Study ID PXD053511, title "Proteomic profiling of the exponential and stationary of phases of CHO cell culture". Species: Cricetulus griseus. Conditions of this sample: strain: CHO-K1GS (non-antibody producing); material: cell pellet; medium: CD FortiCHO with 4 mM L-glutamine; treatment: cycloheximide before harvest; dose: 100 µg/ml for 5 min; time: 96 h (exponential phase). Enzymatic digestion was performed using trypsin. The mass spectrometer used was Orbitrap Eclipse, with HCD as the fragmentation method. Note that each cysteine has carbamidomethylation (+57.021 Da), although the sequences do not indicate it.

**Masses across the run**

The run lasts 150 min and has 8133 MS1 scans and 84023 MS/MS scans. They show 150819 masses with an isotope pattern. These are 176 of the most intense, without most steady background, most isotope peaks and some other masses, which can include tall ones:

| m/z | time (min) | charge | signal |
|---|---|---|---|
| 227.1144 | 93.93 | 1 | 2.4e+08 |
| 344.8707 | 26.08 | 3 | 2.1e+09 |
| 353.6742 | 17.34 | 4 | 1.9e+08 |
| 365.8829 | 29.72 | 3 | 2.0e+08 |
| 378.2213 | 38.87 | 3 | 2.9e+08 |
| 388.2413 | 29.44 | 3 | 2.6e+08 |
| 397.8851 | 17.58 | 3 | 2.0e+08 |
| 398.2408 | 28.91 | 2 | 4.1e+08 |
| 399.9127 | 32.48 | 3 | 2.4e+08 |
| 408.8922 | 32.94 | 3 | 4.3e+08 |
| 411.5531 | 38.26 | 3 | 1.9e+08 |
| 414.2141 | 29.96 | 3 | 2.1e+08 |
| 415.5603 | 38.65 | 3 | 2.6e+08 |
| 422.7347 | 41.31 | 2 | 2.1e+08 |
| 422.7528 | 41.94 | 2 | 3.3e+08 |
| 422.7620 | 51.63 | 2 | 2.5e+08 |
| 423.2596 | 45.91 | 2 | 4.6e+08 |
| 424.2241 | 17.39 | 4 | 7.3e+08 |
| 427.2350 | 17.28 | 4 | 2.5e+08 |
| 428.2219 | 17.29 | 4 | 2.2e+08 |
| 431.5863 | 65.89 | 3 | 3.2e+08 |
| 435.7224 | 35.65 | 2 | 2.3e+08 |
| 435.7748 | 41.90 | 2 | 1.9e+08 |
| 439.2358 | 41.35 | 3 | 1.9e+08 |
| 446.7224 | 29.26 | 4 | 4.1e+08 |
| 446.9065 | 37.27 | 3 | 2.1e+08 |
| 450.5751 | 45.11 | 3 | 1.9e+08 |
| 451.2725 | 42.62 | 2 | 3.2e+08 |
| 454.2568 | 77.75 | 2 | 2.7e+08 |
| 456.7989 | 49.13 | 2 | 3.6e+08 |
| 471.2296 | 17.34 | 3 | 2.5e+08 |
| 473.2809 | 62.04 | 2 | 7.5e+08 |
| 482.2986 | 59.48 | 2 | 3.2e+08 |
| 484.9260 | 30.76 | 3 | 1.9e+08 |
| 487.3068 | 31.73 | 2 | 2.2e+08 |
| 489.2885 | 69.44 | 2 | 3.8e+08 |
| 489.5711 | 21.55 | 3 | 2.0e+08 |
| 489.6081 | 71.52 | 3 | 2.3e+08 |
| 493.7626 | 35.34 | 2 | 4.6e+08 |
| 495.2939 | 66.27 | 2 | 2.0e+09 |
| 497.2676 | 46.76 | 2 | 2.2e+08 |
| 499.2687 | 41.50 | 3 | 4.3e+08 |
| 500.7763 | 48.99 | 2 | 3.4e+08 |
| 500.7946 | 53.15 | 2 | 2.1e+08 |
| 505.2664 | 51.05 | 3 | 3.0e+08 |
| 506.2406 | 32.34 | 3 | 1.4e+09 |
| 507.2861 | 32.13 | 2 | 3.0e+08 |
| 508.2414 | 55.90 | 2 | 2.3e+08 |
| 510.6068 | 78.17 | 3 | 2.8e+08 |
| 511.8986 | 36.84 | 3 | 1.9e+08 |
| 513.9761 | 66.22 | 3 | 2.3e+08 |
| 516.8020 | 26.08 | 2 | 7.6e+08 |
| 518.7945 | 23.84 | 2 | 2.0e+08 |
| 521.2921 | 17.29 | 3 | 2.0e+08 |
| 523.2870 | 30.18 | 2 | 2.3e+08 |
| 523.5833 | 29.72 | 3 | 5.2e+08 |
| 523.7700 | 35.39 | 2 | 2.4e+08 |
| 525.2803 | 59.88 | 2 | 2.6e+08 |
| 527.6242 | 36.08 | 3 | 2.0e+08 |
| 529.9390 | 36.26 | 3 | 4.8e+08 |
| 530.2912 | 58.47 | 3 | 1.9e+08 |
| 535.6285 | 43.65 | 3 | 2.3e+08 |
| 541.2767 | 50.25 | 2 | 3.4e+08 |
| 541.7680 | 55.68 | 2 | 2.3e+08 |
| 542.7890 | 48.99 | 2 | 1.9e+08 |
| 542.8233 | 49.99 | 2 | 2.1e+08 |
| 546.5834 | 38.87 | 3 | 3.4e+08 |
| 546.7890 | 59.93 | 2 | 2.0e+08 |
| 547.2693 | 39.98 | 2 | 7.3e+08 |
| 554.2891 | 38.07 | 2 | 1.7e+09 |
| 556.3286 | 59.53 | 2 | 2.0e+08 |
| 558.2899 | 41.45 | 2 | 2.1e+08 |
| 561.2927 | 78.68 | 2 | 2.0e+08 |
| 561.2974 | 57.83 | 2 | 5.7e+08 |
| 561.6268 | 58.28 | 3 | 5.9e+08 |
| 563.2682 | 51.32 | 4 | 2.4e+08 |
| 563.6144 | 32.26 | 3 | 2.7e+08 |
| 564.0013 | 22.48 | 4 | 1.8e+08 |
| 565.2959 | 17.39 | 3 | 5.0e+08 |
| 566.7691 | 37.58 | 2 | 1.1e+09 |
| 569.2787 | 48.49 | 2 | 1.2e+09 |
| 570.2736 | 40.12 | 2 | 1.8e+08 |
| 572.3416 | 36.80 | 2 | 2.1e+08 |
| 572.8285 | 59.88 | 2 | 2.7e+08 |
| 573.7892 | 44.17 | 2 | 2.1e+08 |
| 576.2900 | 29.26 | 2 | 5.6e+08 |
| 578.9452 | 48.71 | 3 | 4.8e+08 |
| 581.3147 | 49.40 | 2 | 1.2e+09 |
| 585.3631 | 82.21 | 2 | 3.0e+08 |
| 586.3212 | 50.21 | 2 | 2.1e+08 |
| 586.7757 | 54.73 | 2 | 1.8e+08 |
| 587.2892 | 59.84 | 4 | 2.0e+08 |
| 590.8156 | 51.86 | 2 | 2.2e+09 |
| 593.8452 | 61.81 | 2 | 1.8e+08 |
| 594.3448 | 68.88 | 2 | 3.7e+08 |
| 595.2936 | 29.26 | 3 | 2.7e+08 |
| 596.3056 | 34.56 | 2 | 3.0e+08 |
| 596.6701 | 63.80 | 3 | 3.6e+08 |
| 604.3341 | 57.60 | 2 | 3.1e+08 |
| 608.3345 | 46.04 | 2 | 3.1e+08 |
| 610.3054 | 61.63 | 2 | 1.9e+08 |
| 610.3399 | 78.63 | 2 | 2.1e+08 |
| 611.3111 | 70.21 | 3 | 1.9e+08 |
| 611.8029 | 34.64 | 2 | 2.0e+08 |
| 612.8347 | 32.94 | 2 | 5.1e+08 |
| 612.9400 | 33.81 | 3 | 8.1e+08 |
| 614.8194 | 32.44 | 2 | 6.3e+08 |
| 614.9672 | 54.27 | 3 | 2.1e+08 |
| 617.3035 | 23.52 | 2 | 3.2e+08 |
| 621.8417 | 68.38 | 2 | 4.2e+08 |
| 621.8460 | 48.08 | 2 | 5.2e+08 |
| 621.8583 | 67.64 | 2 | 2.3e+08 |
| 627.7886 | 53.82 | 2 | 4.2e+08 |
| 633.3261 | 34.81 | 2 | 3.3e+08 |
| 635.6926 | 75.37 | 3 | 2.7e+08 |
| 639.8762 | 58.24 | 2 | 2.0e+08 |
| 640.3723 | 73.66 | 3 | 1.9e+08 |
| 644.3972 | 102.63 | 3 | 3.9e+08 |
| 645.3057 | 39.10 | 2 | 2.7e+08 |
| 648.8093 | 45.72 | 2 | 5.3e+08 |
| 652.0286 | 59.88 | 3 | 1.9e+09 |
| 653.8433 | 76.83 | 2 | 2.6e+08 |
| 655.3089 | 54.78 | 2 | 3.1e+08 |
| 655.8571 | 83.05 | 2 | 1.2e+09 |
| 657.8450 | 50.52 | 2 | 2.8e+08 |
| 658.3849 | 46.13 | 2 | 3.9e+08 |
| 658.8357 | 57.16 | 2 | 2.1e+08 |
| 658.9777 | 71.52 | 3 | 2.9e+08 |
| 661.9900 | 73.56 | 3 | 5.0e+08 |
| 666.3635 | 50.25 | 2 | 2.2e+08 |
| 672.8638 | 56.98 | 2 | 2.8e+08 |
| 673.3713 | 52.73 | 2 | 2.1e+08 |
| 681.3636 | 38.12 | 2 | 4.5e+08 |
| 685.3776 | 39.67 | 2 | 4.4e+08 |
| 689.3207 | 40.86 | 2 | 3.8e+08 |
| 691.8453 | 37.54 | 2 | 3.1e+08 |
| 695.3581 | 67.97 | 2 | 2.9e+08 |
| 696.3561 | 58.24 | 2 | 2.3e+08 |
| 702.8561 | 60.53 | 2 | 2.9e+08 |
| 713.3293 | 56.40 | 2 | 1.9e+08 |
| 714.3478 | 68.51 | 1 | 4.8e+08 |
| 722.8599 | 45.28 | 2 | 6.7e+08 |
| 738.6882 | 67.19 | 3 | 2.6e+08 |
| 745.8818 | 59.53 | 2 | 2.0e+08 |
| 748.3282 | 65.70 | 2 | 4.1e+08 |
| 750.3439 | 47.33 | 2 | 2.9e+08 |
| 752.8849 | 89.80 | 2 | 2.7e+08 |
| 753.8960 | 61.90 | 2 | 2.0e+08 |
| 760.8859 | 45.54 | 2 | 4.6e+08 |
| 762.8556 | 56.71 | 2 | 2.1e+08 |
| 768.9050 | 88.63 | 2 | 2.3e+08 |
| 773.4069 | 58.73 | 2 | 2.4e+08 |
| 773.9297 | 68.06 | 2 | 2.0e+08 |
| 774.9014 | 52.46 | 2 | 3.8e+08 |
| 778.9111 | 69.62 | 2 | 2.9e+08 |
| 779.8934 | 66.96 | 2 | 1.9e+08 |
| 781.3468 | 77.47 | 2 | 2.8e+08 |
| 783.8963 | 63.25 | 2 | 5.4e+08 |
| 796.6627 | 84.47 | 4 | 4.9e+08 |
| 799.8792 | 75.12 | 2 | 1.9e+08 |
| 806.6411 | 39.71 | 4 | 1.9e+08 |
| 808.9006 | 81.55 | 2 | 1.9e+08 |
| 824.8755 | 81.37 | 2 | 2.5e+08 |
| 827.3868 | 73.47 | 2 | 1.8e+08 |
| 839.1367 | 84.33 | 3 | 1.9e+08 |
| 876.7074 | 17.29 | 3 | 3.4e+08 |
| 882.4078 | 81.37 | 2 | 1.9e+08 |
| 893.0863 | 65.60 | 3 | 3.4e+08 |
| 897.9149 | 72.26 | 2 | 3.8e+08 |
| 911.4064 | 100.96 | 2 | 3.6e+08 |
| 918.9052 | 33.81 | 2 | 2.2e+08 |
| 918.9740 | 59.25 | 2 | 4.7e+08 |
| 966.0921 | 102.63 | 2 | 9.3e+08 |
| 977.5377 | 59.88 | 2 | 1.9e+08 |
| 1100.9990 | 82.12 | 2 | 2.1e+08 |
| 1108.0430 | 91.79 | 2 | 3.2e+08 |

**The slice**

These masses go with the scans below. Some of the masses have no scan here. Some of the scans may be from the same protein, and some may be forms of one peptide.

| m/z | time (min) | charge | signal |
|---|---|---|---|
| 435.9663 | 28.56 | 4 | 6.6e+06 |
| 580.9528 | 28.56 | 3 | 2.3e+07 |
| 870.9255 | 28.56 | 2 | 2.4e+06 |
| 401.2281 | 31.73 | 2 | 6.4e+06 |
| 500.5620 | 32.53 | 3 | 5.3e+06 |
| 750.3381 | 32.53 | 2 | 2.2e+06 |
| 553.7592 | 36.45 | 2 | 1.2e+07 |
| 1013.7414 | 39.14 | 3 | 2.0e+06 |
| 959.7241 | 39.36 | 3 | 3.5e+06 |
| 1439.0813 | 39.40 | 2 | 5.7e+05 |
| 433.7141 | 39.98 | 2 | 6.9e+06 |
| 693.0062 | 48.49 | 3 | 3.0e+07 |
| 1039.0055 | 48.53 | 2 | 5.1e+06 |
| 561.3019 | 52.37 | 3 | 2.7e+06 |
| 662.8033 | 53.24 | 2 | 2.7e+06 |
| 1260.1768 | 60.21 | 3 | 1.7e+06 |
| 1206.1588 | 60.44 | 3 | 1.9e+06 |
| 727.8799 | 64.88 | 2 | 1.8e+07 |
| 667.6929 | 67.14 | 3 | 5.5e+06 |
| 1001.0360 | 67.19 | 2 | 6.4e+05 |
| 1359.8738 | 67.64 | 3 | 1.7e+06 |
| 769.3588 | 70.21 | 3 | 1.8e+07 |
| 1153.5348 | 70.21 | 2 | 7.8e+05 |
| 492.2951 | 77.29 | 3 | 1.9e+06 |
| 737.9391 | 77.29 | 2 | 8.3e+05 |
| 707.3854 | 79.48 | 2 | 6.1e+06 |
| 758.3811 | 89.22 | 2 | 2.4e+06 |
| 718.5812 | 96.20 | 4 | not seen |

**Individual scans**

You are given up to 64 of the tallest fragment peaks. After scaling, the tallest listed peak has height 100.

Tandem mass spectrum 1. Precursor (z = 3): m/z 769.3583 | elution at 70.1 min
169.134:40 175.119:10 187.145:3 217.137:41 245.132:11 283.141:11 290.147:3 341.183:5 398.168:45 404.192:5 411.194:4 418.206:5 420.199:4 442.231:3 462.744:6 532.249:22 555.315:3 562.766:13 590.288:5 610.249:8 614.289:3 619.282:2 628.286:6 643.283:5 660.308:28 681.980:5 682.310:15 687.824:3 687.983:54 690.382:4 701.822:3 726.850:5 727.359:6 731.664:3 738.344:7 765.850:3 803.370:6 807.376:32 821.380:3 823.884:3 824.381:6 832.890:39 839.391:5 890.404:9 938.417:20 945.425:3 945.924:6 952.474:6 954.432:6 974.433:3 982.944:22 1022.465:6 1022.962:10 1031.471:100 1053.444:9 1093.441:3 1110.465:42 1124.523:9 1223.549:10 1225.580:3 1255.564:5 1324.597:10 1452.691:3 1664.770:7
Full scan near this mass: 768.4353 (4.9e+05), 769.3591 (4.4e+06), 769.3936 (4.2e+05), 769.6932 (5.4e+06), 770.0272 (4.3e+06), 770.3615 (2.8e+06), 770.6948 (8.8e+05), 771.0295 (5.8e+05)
Sequences that fit:
- LMPGQDPDKTIGDMFQNQDR - secure
From: peptidylprolyl isomerase (Fkbp10, G3HLV1)
Fragment assignments: y1 +R (175.119), y2 +D (290.147), y3 +Q (418.206), y4 +N (532.249), y5 +Q (660.308), y6 +F (807.376), y6^2+ (404.192), y7 +M (938.417), y8 +D (1053.444), y9 +G (1110.465), y10 +I (1223.549), y11 +T (1324.597), y12 +K (1452.691), y12^2+ (726.850), y14 +PD (1664.770), y14^2+ (832.890), y15^2+ +D (890.404), y16^2+ +Q (954.432), y17^2+ +G (982.944), y18^2+ +P (1031.471), y18^3+ (687.983), y19^3+ +M (731.664), b2 +LM (245.132), b15^2+ (823.884), y5-NH3 (643.283), y9-NH3 (1093.441), y14-NH3^2+ (824.381), y16-H2O^2+ (945.425), y16-NH3^2+ (945.924), y17-NH3^2+ (974.433), y18-H2O^2+ (1022.465), y18-NH3^2+ (1022.962), b11-NH3^2+ (590.288), a2 (217.137), int. PGQ (283.141), int. PDK (341.183), int. PGQD (398.168), int. PDKT (442.231), int. PDKTI (555.315), int. PGQDPD (610.249), y12^2+ iso1 (727.359)

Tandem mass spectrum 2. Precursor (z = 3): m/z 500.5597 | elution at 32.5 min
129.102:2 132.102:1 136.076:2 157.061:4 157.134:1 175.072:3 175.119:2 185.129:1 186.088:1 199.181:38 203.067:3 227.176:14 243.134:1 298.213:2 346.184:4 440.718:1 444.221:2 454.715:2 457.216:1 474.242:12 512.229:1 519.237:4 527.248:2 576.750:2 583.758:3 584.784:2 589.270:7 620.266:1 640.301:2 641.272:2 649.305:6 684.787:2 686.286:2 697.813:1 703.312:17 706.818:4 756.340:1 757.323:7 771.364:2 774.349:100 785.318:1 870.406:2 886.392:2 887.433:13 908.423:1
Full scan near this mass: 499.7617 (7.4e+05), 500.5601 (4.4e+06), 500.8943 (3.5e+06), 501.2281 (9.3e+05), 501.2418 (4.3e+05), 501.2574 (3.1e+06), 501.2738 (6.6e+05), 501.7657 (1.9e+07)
Sequences that fit:
- SDEDREQIHEEL - probable
From: peptidylprolyl isomerase (Fkbp10, G3HLV1)
Fragment assignments: y1 +L (132.102), y4 +HEE (527.248), y9^2+ (584.784), y10^2+ +E (649.305), y11^2+ +D (706.818), b2 +SD (203.067), b10^2+ (620.266), b11^2+ +E (684.787), y2-H2O (243.134), y10-H2O^2+ (640.301), y11-H2O^2+ (697.813), a2 (175.072)

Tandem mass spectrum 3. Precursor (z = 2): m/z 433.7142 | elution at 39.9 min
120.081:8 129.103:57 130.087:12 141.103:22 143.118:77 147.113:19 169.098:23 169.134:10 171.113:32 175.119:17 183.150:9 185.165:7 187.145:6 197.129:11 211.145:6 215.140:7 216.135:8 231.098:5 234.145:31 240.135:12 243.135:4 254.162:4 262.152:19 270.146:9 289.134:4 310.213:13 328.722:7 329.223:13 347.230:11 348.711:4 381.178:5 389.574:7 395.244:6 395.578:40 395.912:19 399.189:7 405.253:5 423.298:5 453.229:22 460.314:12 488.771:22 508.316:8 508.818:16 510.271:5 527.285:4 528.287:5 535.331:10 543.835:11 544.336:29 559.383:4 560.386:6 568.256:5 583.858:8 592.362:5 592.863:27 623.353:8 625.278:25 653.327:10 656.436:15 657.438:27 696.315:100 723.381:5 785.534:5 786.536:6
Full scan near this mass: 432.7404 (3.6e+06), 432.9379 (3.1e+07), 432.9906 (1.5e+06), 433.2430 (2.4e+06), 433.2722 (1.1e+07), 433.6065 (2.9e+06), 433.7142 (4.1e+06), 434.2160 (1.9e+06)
Sequences that fit:
- AVAGDFMR - secure
From: peptidylprolyl isomerase (Fkbp10, G3HLV1)
Fragment assignments: y1 +R (175.119), y3 +FM (453.229), y4 +D (568.256), y5 +G (625.278), y6 +A (696.315), b2 +AV (171.113), y2-NH3 (289.134), a2 (143.118), immonium F (120.081)
Probably mixed in: LPATEKPVLLSK, 3+, precursor 432.60. Ions: y1 (147.113), b2 (211.145), y2 (234.145), y3 (347.230), y4 (460.314), y5 (559.383), y6 (656.436)

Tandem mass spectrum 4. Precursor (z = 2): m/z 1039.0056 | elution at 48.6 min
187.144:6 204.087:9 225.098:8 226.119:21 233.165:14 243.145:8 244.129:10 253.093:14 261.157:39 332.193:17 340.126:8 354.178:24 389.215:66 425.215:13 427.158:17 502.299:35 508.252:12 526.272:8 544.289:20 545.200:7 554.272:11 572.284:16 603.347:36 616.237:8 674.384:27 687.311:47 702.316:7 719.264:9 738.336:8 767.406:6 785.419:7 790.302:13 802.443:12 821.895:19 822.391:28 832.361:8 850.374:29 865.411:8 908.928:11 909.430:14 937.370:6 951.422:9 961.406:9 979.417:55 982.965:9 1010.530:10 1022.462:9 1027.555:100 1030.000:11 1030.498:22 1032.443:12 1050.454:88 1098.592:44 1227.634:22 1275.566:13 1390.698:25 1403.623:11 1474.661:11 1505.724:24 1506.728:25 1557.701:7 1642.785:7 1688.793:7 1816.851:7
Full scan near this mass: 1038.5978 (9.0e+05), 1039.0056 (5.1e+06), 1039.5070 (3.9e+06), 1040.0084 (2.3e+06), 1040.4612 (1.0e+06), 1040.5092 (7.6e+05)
Sequences that fit:
- LFSSHDYEAPQQATLGANK - secure
From: peptidylprolyl isomerase (Fkbp10, G3HLV1)
Fragment assignments: y3 +ANK (332.193), y4 +G (389.215), y5 +L (502.299), y6 +T (603.347), y7 +A (674.384), y8 +Q (802.443), y10 +PQ (1027.555), y11 +A (1098.592), y12 +E (1227.634), y13 +Y (1390.698), y14 +D (1505.724), y15 +H (1642.785), y15^2+ (821.895), y16^2+ +S (865.411), b2 +LF (261.157), b5 +SSH (572.284), b6 +D (687.311), b7 +Y (850.374), b8 +E (979.417), b9 +A (1050.454), b11 +PQ (1275.566), b12 +Q (1403.623), b12^2+ (702.316), b13 +A (1474.661), b15 +TL (1688.793), b17 +GA (1816.851), b17^2+ (908.928), y2-H2O (243.145), y2-NH3 (244.129), y8-NH3 (785.419), y10-NH3 (1010.530), b5-H2O (554.272), b7-H2O (832.361), b8-H2O (961.406), b9-H2O (1032.443), b14-H2O (1557.701), a2 (233.165), a5 (544.289), a8 (951.422), a9 (1022.462), precursor-H2O^2+ (1030.000), precursor-NH3^2+ (1030.498), int. SH (225.098), int. PQ (226.119), int. HD (253.093), int. SHD (340.126), int. PQQ (354.178), int. APQQ (425.215), int. SSHD (427.158), int. HDYE (545.200), y15^2+ iso1 (822.391), b17^2+ iso1 (909.430), y14 iso1 (1506.728)

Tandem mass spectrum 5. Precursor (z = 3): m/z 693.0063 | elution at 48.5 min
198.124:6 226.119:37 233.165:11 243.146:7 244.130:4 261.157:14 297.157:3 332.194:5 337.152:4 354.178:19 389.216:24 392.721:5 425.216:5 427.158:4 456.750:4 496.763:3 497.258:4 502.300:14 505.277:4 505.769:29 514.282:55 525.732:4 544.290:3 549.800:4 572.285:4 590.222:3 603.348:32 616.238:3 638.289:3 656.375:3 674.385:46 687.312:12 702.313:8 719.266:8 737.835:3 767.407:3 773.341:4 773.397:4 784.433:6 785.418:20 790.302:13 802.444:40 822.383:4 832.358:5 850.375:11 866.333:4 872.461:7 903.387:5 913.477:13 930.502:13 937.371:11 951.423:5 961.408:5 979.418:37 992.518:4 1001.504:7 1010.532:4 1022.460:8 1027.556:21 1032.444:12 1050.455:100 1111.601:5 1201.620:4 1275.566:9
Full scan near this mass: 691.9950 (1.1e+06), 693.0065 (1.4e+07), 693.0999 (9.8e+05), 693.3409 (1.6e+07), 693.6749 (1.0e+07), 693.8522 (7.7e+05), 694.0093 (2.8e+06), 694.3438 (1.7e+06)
Same neutral mass as scan 4, at another charge and at about the same time. Shared peaks include scan 4's b12^2+, y3, y4, y5, y6, y7, y8 and y10.
Sequences that fit:
- LFSSHDYEAPQQATLGANK - secure
From: peptidylprolyl isomerase (Fkbp10, G3HLV1)
Fragment assignments: y3 +ANK (332.194), y4 +G (389.216), y5 +L (502.300), y6 +T (603.348), y7 +A (674.385), y8 +Q (802.444), y9 +Q (930.502), y10 +P (1027.556), y10^2+ (514.282), y11^2+ +A (549.800), b2 +LF (261.157), b5 +SSH (572.285), b6 +D (687.312), b7 +Y (850.375), b8 +E (979.418), b9 +A (1050.455), b9^2+ (525.732), b11 +PQ (1275.566), b11^2+ (638.289), b12^2+ +Q (702.313), b13^2+ +A (737.835), y2-H2O (243.146), y2-NH3 (244.130), y7-H2O (656.375), y8-H2O (784.433), y8-NH3 (785.418), y8-H2O^2+ (392.721), y9-NH3 (913.477), y9-H2O^2+ (456.750), y10-NH3 (1010.532), y10-H2O^2+ (505.277), y10-NH3^2+ (505.769), b7-H2O (832.358), b8-H2O (961.408), b9-H2O (1032.444), a2 (233.165), a5 (544.290), a7 (822.383), a8 (951.423), a9 (1022.460), int. PQ-CO (198.124), int. PQ (226.119), int. APQ (297.157), int. PQQ (354.178), int. APQQ (425.216), int. SSHD (427.158)
Probably mixed in: IASLEVENQNLR, 2+, precursor 693.37. Ions: y6 (773.397), y7 (872.461), y8 (1001.504), y10 (1201.620)

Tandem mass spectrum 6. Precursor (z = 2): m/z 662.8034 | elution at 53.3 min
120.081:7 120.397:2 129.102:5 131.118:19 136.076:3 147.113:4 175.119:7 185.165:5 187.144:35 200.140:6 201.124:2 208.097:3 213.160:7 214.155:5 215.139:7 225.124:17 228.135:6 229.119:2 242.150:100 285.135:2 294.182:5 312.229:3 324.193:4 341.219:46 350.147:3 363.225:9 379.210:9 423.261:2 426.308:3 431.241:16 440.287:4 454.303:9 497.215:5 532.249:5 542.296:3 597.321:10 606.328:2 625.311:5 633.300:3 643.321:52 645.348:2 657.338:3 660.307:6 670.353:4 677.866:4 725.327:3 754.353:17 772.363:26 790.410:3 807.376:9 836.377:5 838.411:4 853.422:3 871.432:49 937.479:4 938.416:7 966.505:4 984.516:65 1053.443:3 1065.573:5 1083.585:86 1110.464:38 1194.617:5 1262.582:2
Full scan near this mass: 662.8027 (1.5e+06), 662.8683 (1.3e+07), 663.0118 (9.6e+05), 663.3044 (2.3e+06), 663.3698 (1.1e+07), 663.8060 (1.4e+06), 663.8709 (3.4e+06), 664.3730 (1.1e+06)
Compared with scan 1, the neutral mass is about 981.46 Da lighter. Recurring here: scan 1's y1, y4, y5, y6, y7, y8 and y9.
Sequences that fit:
- TIGDMFQNQDR - secure
From: peptidylprolyl isomerase (Fkbp10, G3HLV1)
Fragment assignments: y1 +R (175.119), y4 +NQD (532.249), y5 +Q (660.307), y6 +F (807.376), y7 +M (938.416), y8 +D (1053.443), y9 +G (1110.464), b2 +TI (215.139), a2 (187.144), immonium F (120.081)
Probably mixed in: IQVLVEPDHFK, 2+, precursor 662.87. Ions: y1 (147.113), b2 (242.150), y2 (294.182), b3 (341.219), y3 (431.241), b4 (454.303), y5 (643.321), y6 (772.363), y7 (871.432), y8 (984.516), y9 (1083.585)

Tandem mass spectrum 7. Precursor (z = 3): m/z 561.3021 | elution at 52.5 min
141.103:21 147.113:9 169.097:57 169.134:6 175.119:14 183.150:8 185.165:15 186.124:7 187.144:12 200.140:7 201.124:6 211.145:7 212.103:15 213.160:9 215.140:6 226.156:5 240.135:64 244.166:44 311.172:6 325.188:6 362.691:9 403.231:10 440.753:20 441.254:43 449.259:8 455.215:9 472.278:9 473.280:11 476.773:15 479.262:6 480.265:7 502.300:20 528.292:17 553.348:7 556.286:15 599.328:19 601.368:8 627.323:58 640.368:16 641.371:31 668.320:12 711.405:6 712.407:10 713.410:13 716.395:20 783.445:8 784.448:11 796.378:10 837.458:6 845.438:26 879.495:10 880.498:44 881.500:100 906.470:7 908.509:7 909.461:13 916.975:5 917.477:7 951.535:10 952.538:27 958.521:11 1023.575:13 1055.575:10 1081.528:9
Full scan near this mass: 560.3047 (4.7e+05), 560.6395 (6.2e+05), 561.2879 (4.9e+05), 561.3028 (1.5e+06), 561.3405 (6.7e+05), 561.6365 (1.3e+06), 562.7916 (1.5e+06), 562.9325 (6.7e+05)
Sequences that fit:
- RASPSGAPLEDVVIDR - secure
From: peptidylprolyl isomerase (Fkbp10, G3HLV1)
Fragment assignments: y1 +R (175.119), y3 +ID (403.231), y4 +V (502.300), y5 +V (601.368), y6 +D (716.395), y7 +E (845.438), y8 +L (958.521), y9 +P (1055.575), y9^2+ (528.292), b6 (556.286), b7 +A (627.323), b8^2+ +P (362.691), b9 +L (837.458), b11 +ED (1081.528), a7 (599.328), int. PLED (455.215)

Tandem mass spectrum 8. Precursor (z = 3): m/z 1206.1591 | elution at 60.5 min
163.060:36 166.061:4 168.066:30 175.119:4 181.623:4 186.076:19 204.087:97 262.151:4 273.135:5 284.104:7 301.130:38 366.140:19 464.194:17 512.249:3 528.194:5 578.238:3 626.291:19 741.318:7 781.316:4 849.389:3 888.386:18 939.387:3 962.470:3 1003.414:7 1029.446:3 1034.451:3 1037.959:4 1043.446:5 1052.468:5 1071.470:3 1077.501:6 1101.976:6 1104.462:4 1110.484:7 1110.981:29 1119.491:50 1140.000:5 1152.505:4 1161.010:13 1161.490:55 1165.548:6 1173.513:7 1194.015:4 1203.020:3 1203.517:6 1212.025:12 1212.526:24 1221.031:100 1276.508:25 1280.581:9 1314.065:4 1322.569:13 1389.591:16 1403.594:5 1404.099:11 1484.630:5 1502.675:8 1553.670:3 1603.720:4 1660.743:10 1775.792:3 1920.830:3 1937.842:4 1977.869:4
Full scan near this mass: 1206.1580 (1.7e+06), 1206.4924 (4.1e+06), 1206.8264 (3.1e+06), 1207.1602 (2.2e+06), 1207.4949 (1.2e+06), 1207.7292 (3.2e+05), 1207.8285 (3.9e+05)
Sequences that fit:
- YHYN(+1378.48)GTLLDGTDFDNSYSR - probable
From: peptidylprolyl isomerase (Fkbp10, G3HLV1)
Fragment assignments: y1 +R (175.119), y2 +S (262.151), y4 +SY (512.249), y5 +N (626.291), y6 +D (741.318), y7 +F (888.386), y8 +D (1003.414), y9 +T (1104.462), y10 +G (1161.490), y11 +D (1276.508), y12 +L (1389.591), y13 +L (1502.675), y14 +T (1603.720), y15 +G (1660.743), y17 +YN (1937.842), y18^2+ +H (1037.959), b2 +YH (301.130), b3 +Y (464.194), b4 +N (578.238), b7 +GTL (849.389), b8 +L (962.470), b9 +D (1077.501), y17-NH3 (1920.830), y18-NH3^2+ (1029.446), a2 (273.135), HexNAc-2H2O (168.066), HexNAc-H2O (186.076), HexNAc (204.087), HexHexNAc (366.140), Hex2HexNAc (528.194), Y0^2+ (1119.491), Y1^2+ (1221.031), Y2^2+ (1322.569), Y3^2+ (1403.594), Y4^2+ (1484.630), Y3^2+ iso1 (1404.099)

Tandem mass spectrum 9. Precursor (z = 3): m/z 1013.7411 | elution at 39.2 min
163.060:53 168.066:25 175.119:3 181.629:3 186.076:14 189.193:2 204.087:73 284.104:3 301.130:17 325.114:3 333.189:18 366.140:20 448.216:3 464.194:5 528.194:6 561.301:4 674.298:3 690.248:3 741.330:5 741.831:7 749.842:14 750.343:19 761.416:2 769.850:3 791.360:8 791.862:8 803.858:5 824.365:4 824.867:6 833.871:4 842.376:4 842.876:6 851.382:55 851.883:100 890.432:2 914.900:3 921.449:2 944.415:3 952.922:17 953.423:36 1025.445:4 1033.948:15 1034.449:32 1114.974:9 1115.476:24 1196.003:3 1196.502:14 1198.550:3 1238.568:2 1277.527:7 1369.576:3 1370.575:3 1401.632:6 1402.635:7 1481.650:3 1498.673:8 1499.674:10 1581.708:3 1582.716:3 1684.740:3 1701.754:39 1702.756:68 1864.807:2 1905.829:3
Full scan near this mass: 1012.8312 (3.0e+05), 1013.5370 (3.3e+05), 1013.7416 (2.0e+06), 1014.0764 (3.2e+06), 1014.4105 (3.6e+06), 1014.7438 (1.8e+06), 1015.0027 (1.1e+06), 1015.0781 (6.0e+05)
Sequences that fit:
- YHYN(+1540.53)CSLLDGTR - probable
From: peptidylprolyl isomerase (Fkbp10, G3HLV1)
Fragment assignments: y1 +R (175.119), y3 +GT (333.189), y4 +D (448.216), y5 +L (561.301), y7 +SL (761.416), y8 +C (921.449), y10 +YN (1198.550), b2 +YH (301.130), b3 +Y (464.194), b8-NH3 (1034.449), HexNAc-2H2O (168.066), HexNAc-H2O (186.076), HexNAc (204.087), HexHexNAc (366.140), Hex2HexNAc (528.194), Y0^2+ (749.842), Y1^2+ (851.382), Y2^2+ (952.922), Y3^2+ (1033.948), Y4^2+ (1114.974), Y5^2+ (1196.003), Y0 (1498.673), Y1 (1701.754), Y0^2+ iso1 (750.343), Y1^2+ iso1 (851.883), Y2^2+ iso1 (953.423), Y0 iso1 (1499.674), Y1 iso1 (1702.756)

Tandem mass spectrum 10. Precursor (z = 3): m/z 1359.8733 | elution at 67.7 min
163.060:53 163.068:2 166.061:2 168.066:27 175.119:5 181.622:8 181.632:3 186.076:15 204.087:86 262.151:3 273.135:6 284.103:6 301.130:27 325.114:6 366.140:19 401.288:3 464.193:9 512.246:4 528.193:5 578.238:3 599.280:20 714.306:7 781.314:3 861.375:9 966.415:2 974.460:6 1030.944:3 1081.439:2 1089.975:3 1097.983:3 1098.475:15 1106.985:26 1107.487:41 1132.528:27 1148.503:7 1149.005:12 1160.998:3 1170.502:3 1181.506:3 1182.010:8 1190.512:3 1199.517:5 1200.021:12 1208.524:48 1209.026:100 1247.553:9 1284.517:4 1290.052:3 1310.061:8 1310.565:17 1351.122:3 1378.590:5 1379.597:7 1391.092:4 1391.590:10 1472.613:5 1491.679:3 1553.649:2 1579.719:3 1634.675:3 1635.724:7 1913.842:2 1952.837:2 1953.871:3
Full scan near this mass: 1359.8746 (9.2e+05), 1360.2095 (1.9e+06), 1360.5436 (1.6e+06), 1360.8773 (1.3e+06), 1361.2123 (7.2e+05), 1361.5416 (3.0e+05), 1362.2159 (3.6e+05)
Sequences that fit:
- YHYN(+1864.63)GSLMDGTLFDSSYSR - probable
From: peptidylprolyl isomerase (Fkbp10, G3HLV1)
Fragment assignments: y1 +R (175.119), y2 +S (262.151), y4 +SY (512.246), y5 +S (599.280), y6 +D (714.306), y7 +F (861.375), y8 +L (974.460), y10 +GT (1132.528), y11 +D (1247.553), y12 +M (1378.590), y13 +L (1491.679), y15 +GS (1635.724), b2 +YH (301.130), b3 +Y (464.193), b4 +N (578.238), b8 (966.415), b9 +D (1081.439), a2 (273.135), HexNAc-2H2O (168.066), HexNAc-H2O (186.076), HexNAc (204.087), HexHexNAc (366.140), Hex2HexNAc (528.193), Y0^2+ (1106.985), Y1^2+ (1208.524), Y2^2+ (1310.061), Y3^2+ (1391.092), Y0^2+ iso1 (1107.487), Y1^2+ iso1 (1209.026), Y2^2+ iso1 (1310.565), y12 iso1 (1379.597), Y3^2+ iso1 (1391.590)

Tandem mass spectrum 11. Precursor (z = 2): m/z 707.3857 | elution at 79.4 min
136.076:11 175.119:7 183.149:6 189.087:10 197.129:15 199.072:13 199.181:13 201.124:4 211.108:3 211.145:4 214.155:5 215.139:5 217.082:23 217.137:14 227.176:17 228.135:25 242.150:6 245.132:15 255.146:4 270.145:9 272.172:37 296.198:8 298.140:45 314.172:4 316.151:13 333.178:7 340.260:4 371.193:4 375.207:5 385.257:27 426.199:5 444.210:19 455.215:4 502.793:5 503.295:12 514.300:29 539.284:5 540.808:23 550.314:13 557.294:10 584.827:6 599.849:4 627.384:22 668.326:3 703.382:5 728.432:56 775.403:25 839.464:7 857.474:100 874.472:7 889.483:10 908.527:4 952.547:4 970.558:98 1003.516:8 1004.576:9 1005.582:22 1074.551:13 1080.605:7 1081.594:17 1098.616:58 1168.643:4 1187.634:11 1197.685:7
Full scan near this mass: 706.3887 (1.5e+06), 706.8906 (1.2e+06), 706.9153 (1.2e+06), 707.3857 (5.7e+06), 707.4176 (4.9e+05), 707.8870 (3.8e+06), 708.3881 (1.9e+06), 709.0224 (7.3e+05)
Sequences that fit:
- DTVQLETLELPR - secure
From: peptidylprolyl isomerase (Fkbp10, G3HLV1)
Fragment assignments: y1 +R (175.119), y2 +P (272.172), y3 +L (385.257), y4 +E (514.300), y5 +L (627.384), y6 +T (728.432), y7 +E (857.474), y8 +L (970.558), y9 +Q (1098.616), y10 +V (1197.685), b2 +DT (217.082), b3 +V (316.151), b4 +Q (444.210), b5 +L (557.294), y2-NH3 (255.146), y7-H2O (839.464), y8-H2O (952.547), y9-H2O (1080.605), y9-NH3 (1081.594), y9-H2O^2+ (540.808), b2-H2O (199.072), b3-H2O (298.140), b4-H2O (426.199), b5-H2O (539.284), b6-H2O (668.326), a2 (189.087), int. LP-CO (183.149), int. TL-H2O (197.129), int. TV (201.124), int. LP (211.145), int. QL-CO (214.155), int. TL (215.139), int. VQ (228.135), int. QL (242.150), int. QLE (371.193)

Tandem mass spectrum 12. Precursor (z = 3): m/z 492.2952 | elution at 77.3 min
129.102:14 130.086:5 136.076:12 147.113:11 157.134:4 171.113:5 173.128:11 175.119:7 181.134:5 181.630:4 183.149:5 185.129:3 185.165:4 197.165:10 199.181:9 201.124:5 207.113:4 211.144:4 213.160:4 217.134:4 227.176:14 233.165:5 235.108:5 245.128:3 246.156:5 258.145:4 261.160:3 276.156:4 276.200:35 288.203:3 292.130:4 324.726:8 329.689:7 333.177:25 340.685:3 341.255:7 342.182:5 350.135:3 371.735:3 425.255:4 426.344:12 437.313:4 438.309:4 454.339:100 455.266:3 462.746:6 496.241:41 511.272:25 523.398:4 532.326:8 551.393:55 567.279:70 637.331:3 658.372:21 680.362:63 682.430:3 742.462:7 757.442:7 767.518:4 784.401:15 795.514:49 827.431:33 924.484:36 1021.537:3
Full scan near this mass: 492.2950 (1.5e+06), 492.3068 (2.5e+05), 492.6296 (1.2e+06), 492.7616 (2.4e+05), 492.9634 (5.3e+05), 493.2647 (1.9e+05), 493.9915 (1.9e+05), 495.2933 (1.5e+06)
Sequences that fit:
- KIVIPPFLAYGEK - secure
From: peptidylprolyl isomerase (Fkbp10, G3HLV1)
Fragment assignments: y1 +K (147.113), y2 +E (276.156), y3 +G (333.177), y4 +Y (496.241), y5 +A (567.279), y6 +L (680.362), y6^2+ (340.685), y7 +F (827.431), y8 +P (924.484), y8^2+ (462.746), y9 +P (1021.537), y9^2+ (511.272), b3 +KIV (341.255), b4 +I (454.339), b5 +P (551.393), b5^2+ (276.200), b6^2+ +P (324.726), b7 +F (795.514), y1-H2O (129.102), y1-NH3 (130.086), y2-H2O (258.145), b4-NH3 (437.313), a4 (426.344), a5 (523.398), a7 (767.518), int. LA-CO (157.134), int. IP-CO (183.149), int. LA (185.129), int. IV-CO (185.165), int. AY-CO (207.113), int. IP (211.144), int. IV (213.160), int. PF-CO (217.134), int. FL-CO (233.165), int. AY (235.108), int. PF (245.128), int. FL (261.160), int. AYG (292.130), int. PPF (342.182), int. YGE (350.135), int. IPPF (455.266), immonium Y (136.076)

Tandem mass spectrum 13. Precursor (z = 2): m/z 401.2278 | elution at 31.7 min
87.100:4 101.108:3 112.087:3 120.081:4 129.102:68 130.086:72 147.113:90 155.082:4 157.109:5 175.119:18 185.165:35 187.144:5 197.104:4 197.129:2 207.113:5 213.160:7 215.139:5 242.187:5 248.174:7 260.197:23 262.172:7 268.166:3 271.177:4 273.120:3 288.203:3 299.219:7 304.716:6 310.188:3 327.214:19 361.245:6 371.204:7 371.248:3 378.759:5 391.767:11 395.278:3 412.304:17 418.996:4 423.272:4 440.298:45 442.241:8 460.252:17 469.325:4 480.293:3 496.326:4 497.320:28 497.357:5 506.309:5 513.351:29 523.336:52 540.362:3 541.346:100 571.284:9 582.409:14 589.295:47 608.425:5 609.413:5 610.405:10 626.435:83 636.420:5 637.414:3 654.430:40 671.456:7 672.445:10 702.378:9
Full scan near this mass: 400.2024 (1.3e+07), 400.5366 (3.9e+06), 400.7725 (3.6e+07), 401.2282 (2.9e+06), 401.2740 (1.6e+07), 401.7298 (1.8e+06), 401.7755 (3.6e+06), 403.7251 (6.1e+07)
Sequences that fit:
- VIEGLDR - probable
From: peptidylprolyl isomerase (Fkbp10, G3HLV1)
Fragment assignments: y1 +R (175.119), y4 +GLD (460.252), y5 +E (589.295), y6 +I (702.378), b2 +VI (213.160), y1-H2O (157.109), y2-NH3 (273.120), y4-H2O (442.241), y5-H2O (571.284), a2 (185.165), immonium R-NH3 (112.087)

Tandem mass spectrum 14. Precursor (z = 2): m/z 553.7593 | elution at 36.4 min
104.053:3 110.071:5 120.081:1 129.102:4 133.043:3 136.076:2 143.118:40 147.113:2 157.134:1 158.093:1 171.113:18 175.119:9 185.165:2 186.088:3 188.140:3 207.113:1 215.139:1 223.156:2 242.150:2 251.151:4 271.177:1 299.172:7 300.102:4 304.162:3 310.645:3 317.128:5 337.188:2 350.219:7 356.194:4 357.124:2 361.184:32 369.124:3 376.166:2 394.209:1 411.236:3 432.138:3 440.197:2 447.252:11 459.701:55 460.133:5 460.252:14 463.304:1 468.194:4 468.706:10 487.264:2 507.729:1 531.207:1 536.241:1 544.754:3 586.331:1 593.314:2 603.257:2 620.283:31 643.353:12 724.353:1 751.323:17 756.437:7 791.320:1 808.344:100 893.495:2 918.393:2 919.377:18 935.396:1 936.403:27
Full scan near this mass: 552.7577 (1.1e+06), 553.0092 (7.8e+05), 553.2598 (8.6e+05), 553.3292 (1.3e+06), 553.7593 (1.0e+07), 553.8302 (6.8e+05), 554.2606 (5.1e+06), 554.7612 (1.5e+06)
Sequences that fit:
- GLQGMCVGER - secure
From: peptidylprolyl isomerase (Fkbp10, G3HLV1)
Fragment assignments: y1 +R (175.119), y2 +E (304.162), y3 +G (361.184), y4 +V (460.252), y5 +C (620.283), y5^2+ (310.645), y6 +M (751.323), y6^2+ (376.166), y7 +G (808.344), y8 +Q (936.403), y8^2+ (468.706), b2 +GL (171.113), b3 +Q (299.172), b4 +G (356.194), y1-NH3 (158.093), y5-NH3 (603.257), y7-NH3 (791.320), y8-H2O (918.393), y8-NH3 (919.377), y8-H2O^2+ (459.701), a2 (143.118), a3 (271.177), precursor-H2O^2+ (544.754), int. QG (186.088), int. LQ (242.150), int. QGM (317.128), immonium M (104.053), immonium C(cam) (133.043)

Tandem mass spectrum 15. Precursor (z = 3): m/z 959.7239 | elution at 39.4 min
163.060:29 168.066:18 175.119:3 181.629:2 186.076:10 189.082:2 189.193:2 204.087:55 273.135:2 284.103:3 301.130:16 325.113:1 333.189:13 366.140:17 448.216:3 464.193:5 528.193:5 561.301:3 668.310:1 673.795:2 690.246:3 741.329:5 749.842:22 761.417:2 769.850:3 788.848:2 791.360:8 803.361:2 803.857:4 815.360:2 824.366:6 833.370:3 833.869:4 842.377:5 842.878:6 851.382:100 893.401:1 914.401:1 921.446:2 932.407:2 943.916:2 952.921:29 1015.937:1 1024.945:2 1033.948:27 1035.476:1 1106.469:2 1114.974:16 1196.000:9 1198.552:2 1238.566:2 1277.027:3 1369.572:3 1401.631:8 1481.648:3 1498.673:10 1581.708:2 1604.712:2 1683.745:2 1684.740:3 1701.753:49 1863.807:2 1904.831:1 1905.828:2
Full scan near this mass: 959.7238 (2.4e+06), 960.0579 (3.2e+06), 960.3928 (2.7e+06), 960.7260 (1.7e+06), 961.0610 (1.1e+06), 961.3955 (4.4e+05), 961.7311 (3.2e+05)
Sequences that fit:
- YHYN(+1378.48)CSLLDGTR - probable
From: peptidylprolyl isomerase (Fkbp10, G3HLV1)
Fragment assignments: y1 +R (175.119), y3 +GT (333.189), y4 +D (448.216), y5 +L (561.301), y7 +SL (761.417), y8 +C (921.446), y10 +YN (1198.552), y11^2+ +H (668.310), b2 +YH (301.130), b3 +Y (464.193), a2 (273.135), HexNAc-2H2O (168.066), HexNAc-H2O (186.076), HexNAc (204.087), HexHexNAc (366.140), Hex2HexNAc (528.193), Y0^2+ (749.842), Y1^2+ (851.382), Y2^2+ (952.921), Y3^2+ (1033.948), Y4^2+ (1114.974), Y5^2+ (1196.000), Y0 (1498.673), Y1 (1701.753), Y2 (1904.831), Y2 iso1 (1905.828)

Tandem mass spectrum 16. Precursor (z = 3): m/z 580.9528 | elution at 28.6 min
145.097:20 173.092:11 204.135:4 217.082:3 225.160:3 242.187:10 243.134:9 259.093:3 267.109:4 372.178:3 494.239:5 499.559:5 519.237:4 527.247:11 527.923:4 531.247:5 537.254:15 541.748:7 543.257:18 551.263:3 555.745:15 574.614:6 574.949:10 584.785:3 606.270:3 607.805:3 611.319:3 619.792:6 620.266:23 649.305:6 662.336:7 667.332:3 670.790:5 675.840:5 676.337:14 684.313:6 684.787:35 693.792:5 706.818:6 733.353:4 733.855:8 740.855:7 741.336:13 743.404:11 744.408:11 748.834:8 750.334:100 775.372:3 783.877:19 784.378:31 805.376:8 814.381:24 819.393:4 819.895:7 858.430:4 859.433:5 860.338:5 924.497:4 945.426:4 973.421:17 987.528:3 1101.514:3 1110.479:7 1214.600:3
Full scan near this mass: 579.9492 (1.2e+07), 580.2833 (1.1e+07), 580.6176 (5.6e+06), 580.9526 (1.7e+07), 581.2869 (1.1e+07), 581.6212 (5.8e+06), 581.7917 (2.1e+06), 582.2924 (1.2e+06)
Compared with scan 2, this peptide measures about 241.18 Da heavier. Recurring here: scan 2's y4, y9^2+, y10^2+ and y11^2+. Moved by the same mass, divided by the ion's charge: that scan's b10^2+ to 740.855 (b12^2+ here), b11^2+ to 805.376 (b13^2+ here).
Sequences that fit:
- LKSDEDREQIHEEL - secure
From: peptidylprolyl isomerase (Fkbp10, G3HLV1)
Fragment assignments: y4 (527.247), y9^2+ (584.785), y10^2+ +E (649.305), y11^2+ +D (706.818), y12^2+ +S (750.334), y13^2+ +K (814.381), y13^3+ (543.257), b2 +LK (242.187), b9 (1101.514), b9^2+ (551.263), b10 +I (1214.600), b10^2+ (607.805), b11^2+ +H (676.337), b12^2+ +E (740.855), b13^2+ +E (805.376), y2-H2O (243.134), y3-H2O (372.178), y12-H2O^2+ (741.336), b2-NH3 (225.160), b11-H2O^2+ (667.332), precursor-H2O^3+ (574.949)

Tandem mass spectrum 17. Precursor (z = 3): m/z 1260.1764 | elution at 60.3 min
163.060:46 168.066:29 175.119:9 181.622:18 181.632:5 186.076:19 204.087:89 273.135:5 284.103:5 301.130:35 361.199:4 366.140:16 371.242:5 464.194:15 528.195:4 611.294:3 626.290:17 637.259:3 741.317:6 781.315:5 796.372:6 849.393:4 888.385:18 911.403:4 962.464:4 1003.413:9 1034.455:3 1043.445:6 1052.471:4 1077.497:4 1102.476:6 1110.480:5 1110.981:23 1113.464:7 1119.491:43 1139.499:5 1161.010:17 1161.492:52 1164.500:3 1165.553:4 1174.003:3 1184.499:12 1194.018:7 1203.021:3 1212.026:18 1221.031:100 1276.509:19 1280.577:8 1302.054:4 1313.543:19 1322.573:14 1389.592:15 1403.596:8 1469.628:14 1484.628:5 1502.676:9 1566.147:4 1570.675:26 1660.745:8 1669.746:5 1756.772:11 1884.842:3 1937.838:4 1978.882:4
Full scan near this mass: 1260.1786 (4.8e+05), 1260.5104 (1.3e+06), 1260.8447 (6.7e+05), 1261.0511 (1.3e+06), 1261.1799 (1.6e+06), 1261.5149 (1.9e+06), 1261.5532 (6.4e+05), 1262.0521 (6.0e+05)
Sequences that fit:
- YHYN(+1540.53)GTLLDGTDFDNSYSR - probable
From: peptidylprolyl isomerase (Fkbp10, G3HLV1)
Fragment assignments: y1 +R (175.119), y5 (626.290), y6 +D (741.317), y7 +F (888.385), y8 +D (1003.413), y10 +GT (1161.492), y11 +D (1276.509), y12 +L (1389.592), y13 +L (1502.676), y15 +GT (1660.745), y17 +YN (1937.838), b2 +YH (301.130), b3 +Y (464.194), b7 (849.393), b9 +LD (1077.497), y16-H2O (1756.772), a2 (273.135), HexNAc-2H2O (168.066), HexNAc-H2O (186.076), HexNAc (204.087), HexHexNAc (366.140), Hex2HexNAc (528.195), Y0^2+ (1119.491), Y1^2+ (1221.031), Y2^2+ (1322.573), Y3^2+ (1403.596), Y4^2+ (1484.628)

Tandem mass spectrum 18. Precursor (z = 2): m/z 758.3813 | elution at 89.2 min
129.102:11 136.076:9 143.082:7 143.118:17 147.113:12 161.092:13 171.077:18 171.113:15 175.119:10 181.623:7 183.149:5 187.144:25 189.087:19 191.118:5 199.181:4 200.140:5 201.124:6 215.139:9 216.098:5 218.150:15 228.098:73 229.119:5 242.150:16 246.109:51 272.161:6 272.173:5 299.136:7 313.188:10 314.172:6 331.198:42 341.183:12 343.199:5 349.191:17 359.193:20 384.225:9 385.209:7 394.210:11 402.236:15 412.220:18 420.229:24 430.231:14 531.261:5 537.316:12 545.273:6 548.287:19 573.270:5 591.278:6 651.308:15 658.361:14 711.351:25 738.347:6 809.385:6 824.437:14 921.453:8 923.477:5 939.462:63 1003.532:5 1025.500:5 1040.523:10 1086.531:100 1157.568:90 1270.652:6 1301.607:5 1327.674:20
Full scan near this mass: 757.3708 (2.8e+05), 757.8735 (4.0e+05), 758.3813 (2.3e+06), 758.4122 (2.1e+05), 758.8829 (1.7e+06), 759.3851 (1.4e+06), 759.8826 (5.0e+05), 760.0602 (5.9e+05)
Sequences that fit: no reliable match

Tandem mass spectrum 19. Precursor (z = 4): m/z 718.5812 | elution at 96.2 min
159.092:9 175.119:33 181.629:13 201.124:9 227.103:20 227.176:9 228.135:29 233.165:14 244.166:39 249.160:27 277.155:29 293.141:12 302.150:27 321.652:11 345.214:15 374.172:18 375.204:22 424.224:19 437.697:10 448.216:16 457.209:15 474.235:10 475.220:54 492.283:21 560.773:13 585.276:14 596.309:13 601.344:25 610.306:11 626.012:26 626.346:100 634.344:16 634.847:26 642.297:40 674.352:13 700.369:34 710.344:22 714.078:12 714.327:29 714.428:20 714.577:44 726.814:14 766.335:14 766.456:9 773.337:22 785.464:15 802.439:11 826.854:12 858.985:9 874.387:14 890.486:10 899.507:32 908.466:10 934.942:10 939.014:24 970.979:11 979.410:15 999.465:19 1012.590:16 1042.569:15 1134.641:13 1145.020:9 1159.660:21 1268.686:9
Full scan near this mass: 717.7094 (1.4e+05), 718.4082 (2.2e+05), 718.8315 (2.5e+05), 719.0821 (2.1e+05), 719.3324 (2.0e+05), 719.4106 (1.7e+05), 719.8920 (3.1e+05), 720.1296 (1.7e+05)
Sequences that fit: not identified
Several fragments fit a peptide of similar m/z: YLFLNAIANQLR, 2+, precursor 718.41. Ions: y1 (175.119), b2 (277.155), b3 (424.224), y5 (601.344), y6 (714.428), y7 (785.464), y8 (899.507), y9 (1012.590), y10 (1159.660)

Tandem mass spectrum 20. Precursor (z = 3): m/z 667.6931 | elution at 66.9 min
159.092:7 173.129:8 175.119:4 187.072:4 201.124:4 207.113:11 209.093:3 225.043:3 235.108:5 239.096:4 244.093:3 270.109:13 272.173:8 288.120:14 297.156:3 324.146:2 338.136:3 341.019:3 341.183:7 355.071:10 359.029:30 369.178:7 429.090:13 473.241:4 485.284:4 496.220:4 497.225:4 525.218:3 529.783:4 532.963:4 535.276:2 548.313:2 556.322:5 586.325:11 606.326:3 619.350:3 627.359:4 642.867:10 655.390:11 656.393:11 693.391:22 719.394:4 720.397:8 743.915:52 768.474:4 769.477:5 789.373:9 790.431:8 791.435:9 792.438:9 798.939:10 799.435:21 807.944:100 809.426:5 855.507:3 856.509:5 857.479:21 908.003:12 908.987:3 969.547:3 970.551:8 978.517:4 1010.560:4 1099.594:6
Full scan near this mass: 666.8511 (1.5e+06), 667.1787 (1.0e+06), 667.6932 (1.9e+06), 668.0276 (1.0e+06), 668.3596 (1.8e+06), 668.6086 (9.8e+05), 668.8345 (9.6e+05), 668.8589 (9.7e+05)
Sequences that fit:
- ADTVQTTILLRPPYCPR - secure
From: peptidylprolyl isomerase (Fkbp10, G3HLV1)
Fragment assignments: y1 +R (175.119), y2 +P (272.173), y6 (789.373), y7^2+ +R (473.241), y8^2+ +L (529.783), y9^2+ +L (586.325), y10^2+ +I (642.867), y11^2+ +T (693.391), y12^2+ +T (743.915), y13^2+ +Q (807.944), y14^2+ +V (857.479), y15^2+ +T (908.003), b2 +AD (187.072), b3 +T (288.120), y13-H2O^2+ (798.939), y13-NH3^2+ (799.435), b3-H2O (270.109), b4-H2O (369.178), int. TV-CO (173.129), int. TV (201.124)
Probably mixed in: SFENSLGINVPR, 2+, precursor 666.85. Ions: b2 (235.108), y4 (485.284), y6 (655.390), y7 (768.474), y8 (855.507), y9 (969.547)

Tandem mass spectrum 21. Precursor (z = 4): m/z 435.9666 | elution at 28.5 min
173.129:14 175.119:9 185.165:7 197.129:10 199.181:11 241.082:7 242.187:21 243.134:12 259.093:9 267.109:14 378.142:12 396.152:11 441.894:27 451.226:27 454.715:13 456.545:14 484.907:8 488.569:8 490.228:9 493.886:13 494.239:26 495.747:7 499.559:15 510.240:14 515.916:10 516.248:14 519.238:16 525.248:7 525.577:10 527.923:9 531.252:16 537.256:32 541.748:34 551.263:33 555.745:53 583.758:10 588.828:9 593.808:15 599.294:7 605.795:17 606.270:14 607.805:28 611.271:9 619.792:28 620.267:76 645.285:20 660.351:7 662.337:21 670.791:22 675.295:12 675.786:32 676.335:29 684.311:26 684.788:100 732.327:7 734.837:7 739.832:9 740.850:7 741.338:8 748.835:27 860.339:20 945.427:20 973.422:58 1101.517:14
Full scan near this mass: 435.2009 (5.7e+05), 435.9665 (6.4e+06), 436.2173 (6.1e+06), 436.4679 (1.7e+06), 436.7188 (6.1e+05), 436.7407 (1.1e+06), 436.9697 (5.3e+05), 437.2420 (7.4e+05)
The same neutral mass as scan 16, in a different charge state and at about the same time. The peaks in common include that scan's b2, b9, b9^2+, b10^2+, b11^2+ and b12^2+.
Sequences that fit:
- LKSDEDREQIHEEL - probable
From: peptidylprolyl isomerase (Fkbp10, G3HLV1)
Fragment assignments: b2 +LK (242.187), b9 (1101.517), b9^2+ (551.263), b10^2+ +I (607.805), b11^2+ +H (676.335), b11^3+ (451.226), b12^2+ +E (740.850), b12^3+ (494.239), b13^3+ +E (537.256), y2-H2O (243.134), b10-NH3^2+ (599.294), int. HEE-H2O (378.142), int. HEE (396.152)

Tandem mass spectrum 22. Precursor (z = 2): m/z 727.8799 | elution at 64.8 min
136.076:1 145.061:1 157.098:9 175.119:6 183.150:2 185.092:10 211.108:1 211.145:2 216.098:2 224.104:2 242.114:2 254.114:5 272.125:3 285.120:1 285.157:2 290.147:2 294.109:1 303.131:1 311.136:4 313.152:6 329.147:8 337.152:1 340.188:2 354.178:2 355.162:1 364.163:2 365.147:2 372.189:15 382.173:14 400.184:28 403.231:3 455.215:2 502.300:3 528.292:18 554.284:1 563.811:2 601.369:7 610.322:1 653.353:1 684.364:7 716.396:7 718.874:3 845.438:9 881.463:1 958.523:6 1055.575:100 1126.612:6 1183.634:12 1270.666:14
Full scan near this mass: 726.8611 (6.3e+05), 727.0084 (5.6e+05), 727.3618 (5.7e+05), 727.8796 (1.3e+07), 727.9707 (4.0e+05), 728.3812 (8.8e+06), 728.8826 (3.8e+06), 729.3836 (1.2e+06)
Against scan 7, the neutral mass is about 227.14 Da lighter. Shared peaks include scan 7's y3, y4, y5, y6, y7, y8, y9 and y9^2+. Moved by the same mass: that scan's b6 to 329.147 (b4 here), b7 to 400.184 (b5 here), b9 to 610.322 (b7 here).
Sequences that fit:
- SPSGAPLEDVVIDR - secure
From: peptidylprolyl isomerase (Fkbp10, G3HLV1)
Fragment assignments: y1 +R (175.119), y2 +D (290.147), y3 +I (403.231), y4 +V (502.300), y5 +V (601.369), y6 +D (716.396), y7 +E (845.438), y8 +L (958.523), y9 +P (1055.575), y9^2+ (528.292), y10 +A (1126.612), y10^2+ (563.811), y11 +G (1183.634), y12 +S (1270.666), y13^2+ +P (684.364), b2 +SP (185.092), b3 +S (272.125), b4 +G (329.147), b5 +A (400.184), b7 +PL (610.322), b3-H2O (254.114), b4-H2O (311.136), b5-H2O (382.173), a2 (157.098), a5 (372.189), precursor-H2O^2+ (718.874), int. SG (145.061), int. PL-CO (183.150), int. PL (211.145), int. SGA (216.098), int. PSG-H2O (224.104), int. PSG (242.114), int. PSGA (313.152), int. PLE (340.188), int. PLED (455.215), int. PLEDV (554.284), int. PLEDVV (653.353)

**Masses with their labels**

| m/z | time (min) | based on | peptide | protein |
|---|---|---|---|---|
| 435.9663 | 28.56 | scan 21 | LKSDEDREQIHEEL | Fkbp10 |
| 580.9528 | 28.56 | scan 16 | LKSDEDREQIHEEL | Fkbp10 |
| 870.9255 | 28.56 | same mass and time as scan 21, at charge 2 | LKSDEDREQIHEEL | Fkbp10 |
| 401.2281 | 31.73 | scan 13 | VIEGLDR | Fkbp10 |
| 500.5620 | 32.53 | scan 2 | SDEDREQIHEEL | Fkbp10 |
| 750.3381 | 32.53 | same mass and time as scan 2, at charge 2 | SDEDREQIHEEL | Fkbp10 |
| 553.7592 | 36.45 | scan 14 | GLQGMCVGER | Fkbp10 |
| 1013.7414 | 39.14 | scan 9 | YHYN(+1540.53)CSLLDGTR | Fkbp10 |
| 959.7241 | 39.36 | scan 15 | YHYN(+1378.48)CSLLDGTR | Fkbp10 |
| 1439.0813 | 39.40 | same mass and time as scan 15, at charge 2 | YHYN(+1378.48)CSLLDGTR | Fkbp10 |
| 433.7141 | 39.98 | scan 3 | AVAGDFMR | Fkbp10 |
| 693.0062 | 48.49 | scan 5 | LFSSHDYEAPQQATLGANK | Fkbp10 |
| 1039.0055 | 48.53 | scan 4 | LFSSHDYEAPQQATLGANK | Fkbp10 |
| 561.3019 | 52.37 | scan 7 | RASPSGAPLEDVVIDR | Fkbp10 |
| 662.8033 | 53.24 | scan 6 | TIGDMFQNQDR | Fkbp10 |
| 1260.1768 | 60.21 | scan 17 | YHYN(+1540.53)GTLLDGTDFDNSYSR | Fkbp10 |
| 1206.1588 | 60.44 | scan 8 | YHYN(+1378.48)GTLLDGTDFDNSYSR | Fkbp10 |
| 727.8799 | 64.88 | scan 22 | SPSGAPLEDVVIDR | Fkbp10 |
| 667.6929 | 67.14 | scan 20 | ADTVQTTILLRPPYCPR | Fkbp10 |
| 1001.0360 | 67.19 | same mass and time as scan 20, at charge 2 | ADTVQTTILLRPPYCPR | Fkbp10 |
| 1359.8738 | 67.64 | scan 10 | YHYN(+1864.63)GSLMDGTLFDSSYSR | Fkbp10 |
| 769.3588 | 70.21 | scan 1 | LMPGQDPDKTIGDMFQNQDR | Fkbp10 |
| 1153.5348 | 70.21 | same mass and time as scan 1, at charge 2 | LMPGQDPDKTIGDMFQNQDR | Fkbp10 |
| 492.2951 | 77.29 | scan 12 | KIVIPPFLAYGEK | Fkbp10 |
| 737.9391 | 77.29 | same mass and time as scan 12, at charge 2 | KIVIPPFLAYGEK | Fkbp10 |
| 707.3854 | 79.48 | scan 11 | DTVQLETLELPR | Fkbp10 |
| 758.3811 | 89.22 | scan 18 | no label | - |
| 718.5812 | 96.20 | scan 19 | no label | - |

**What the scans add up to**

- Scans 1, 2, 3, 4, 5, 6, 7, 8, 9, 10, 11, 12, 13, 14, 15, 16, 17, 20, 21 and 22: 16 peptides of peptidylprolyl isomerase (Fkbp10, G3HLV1). These scans cover residues 32-47, 152-168, 178-196, 227-239, 265-276, 282-308, 403-450, 536-555 and 568-581 of its 581 residues.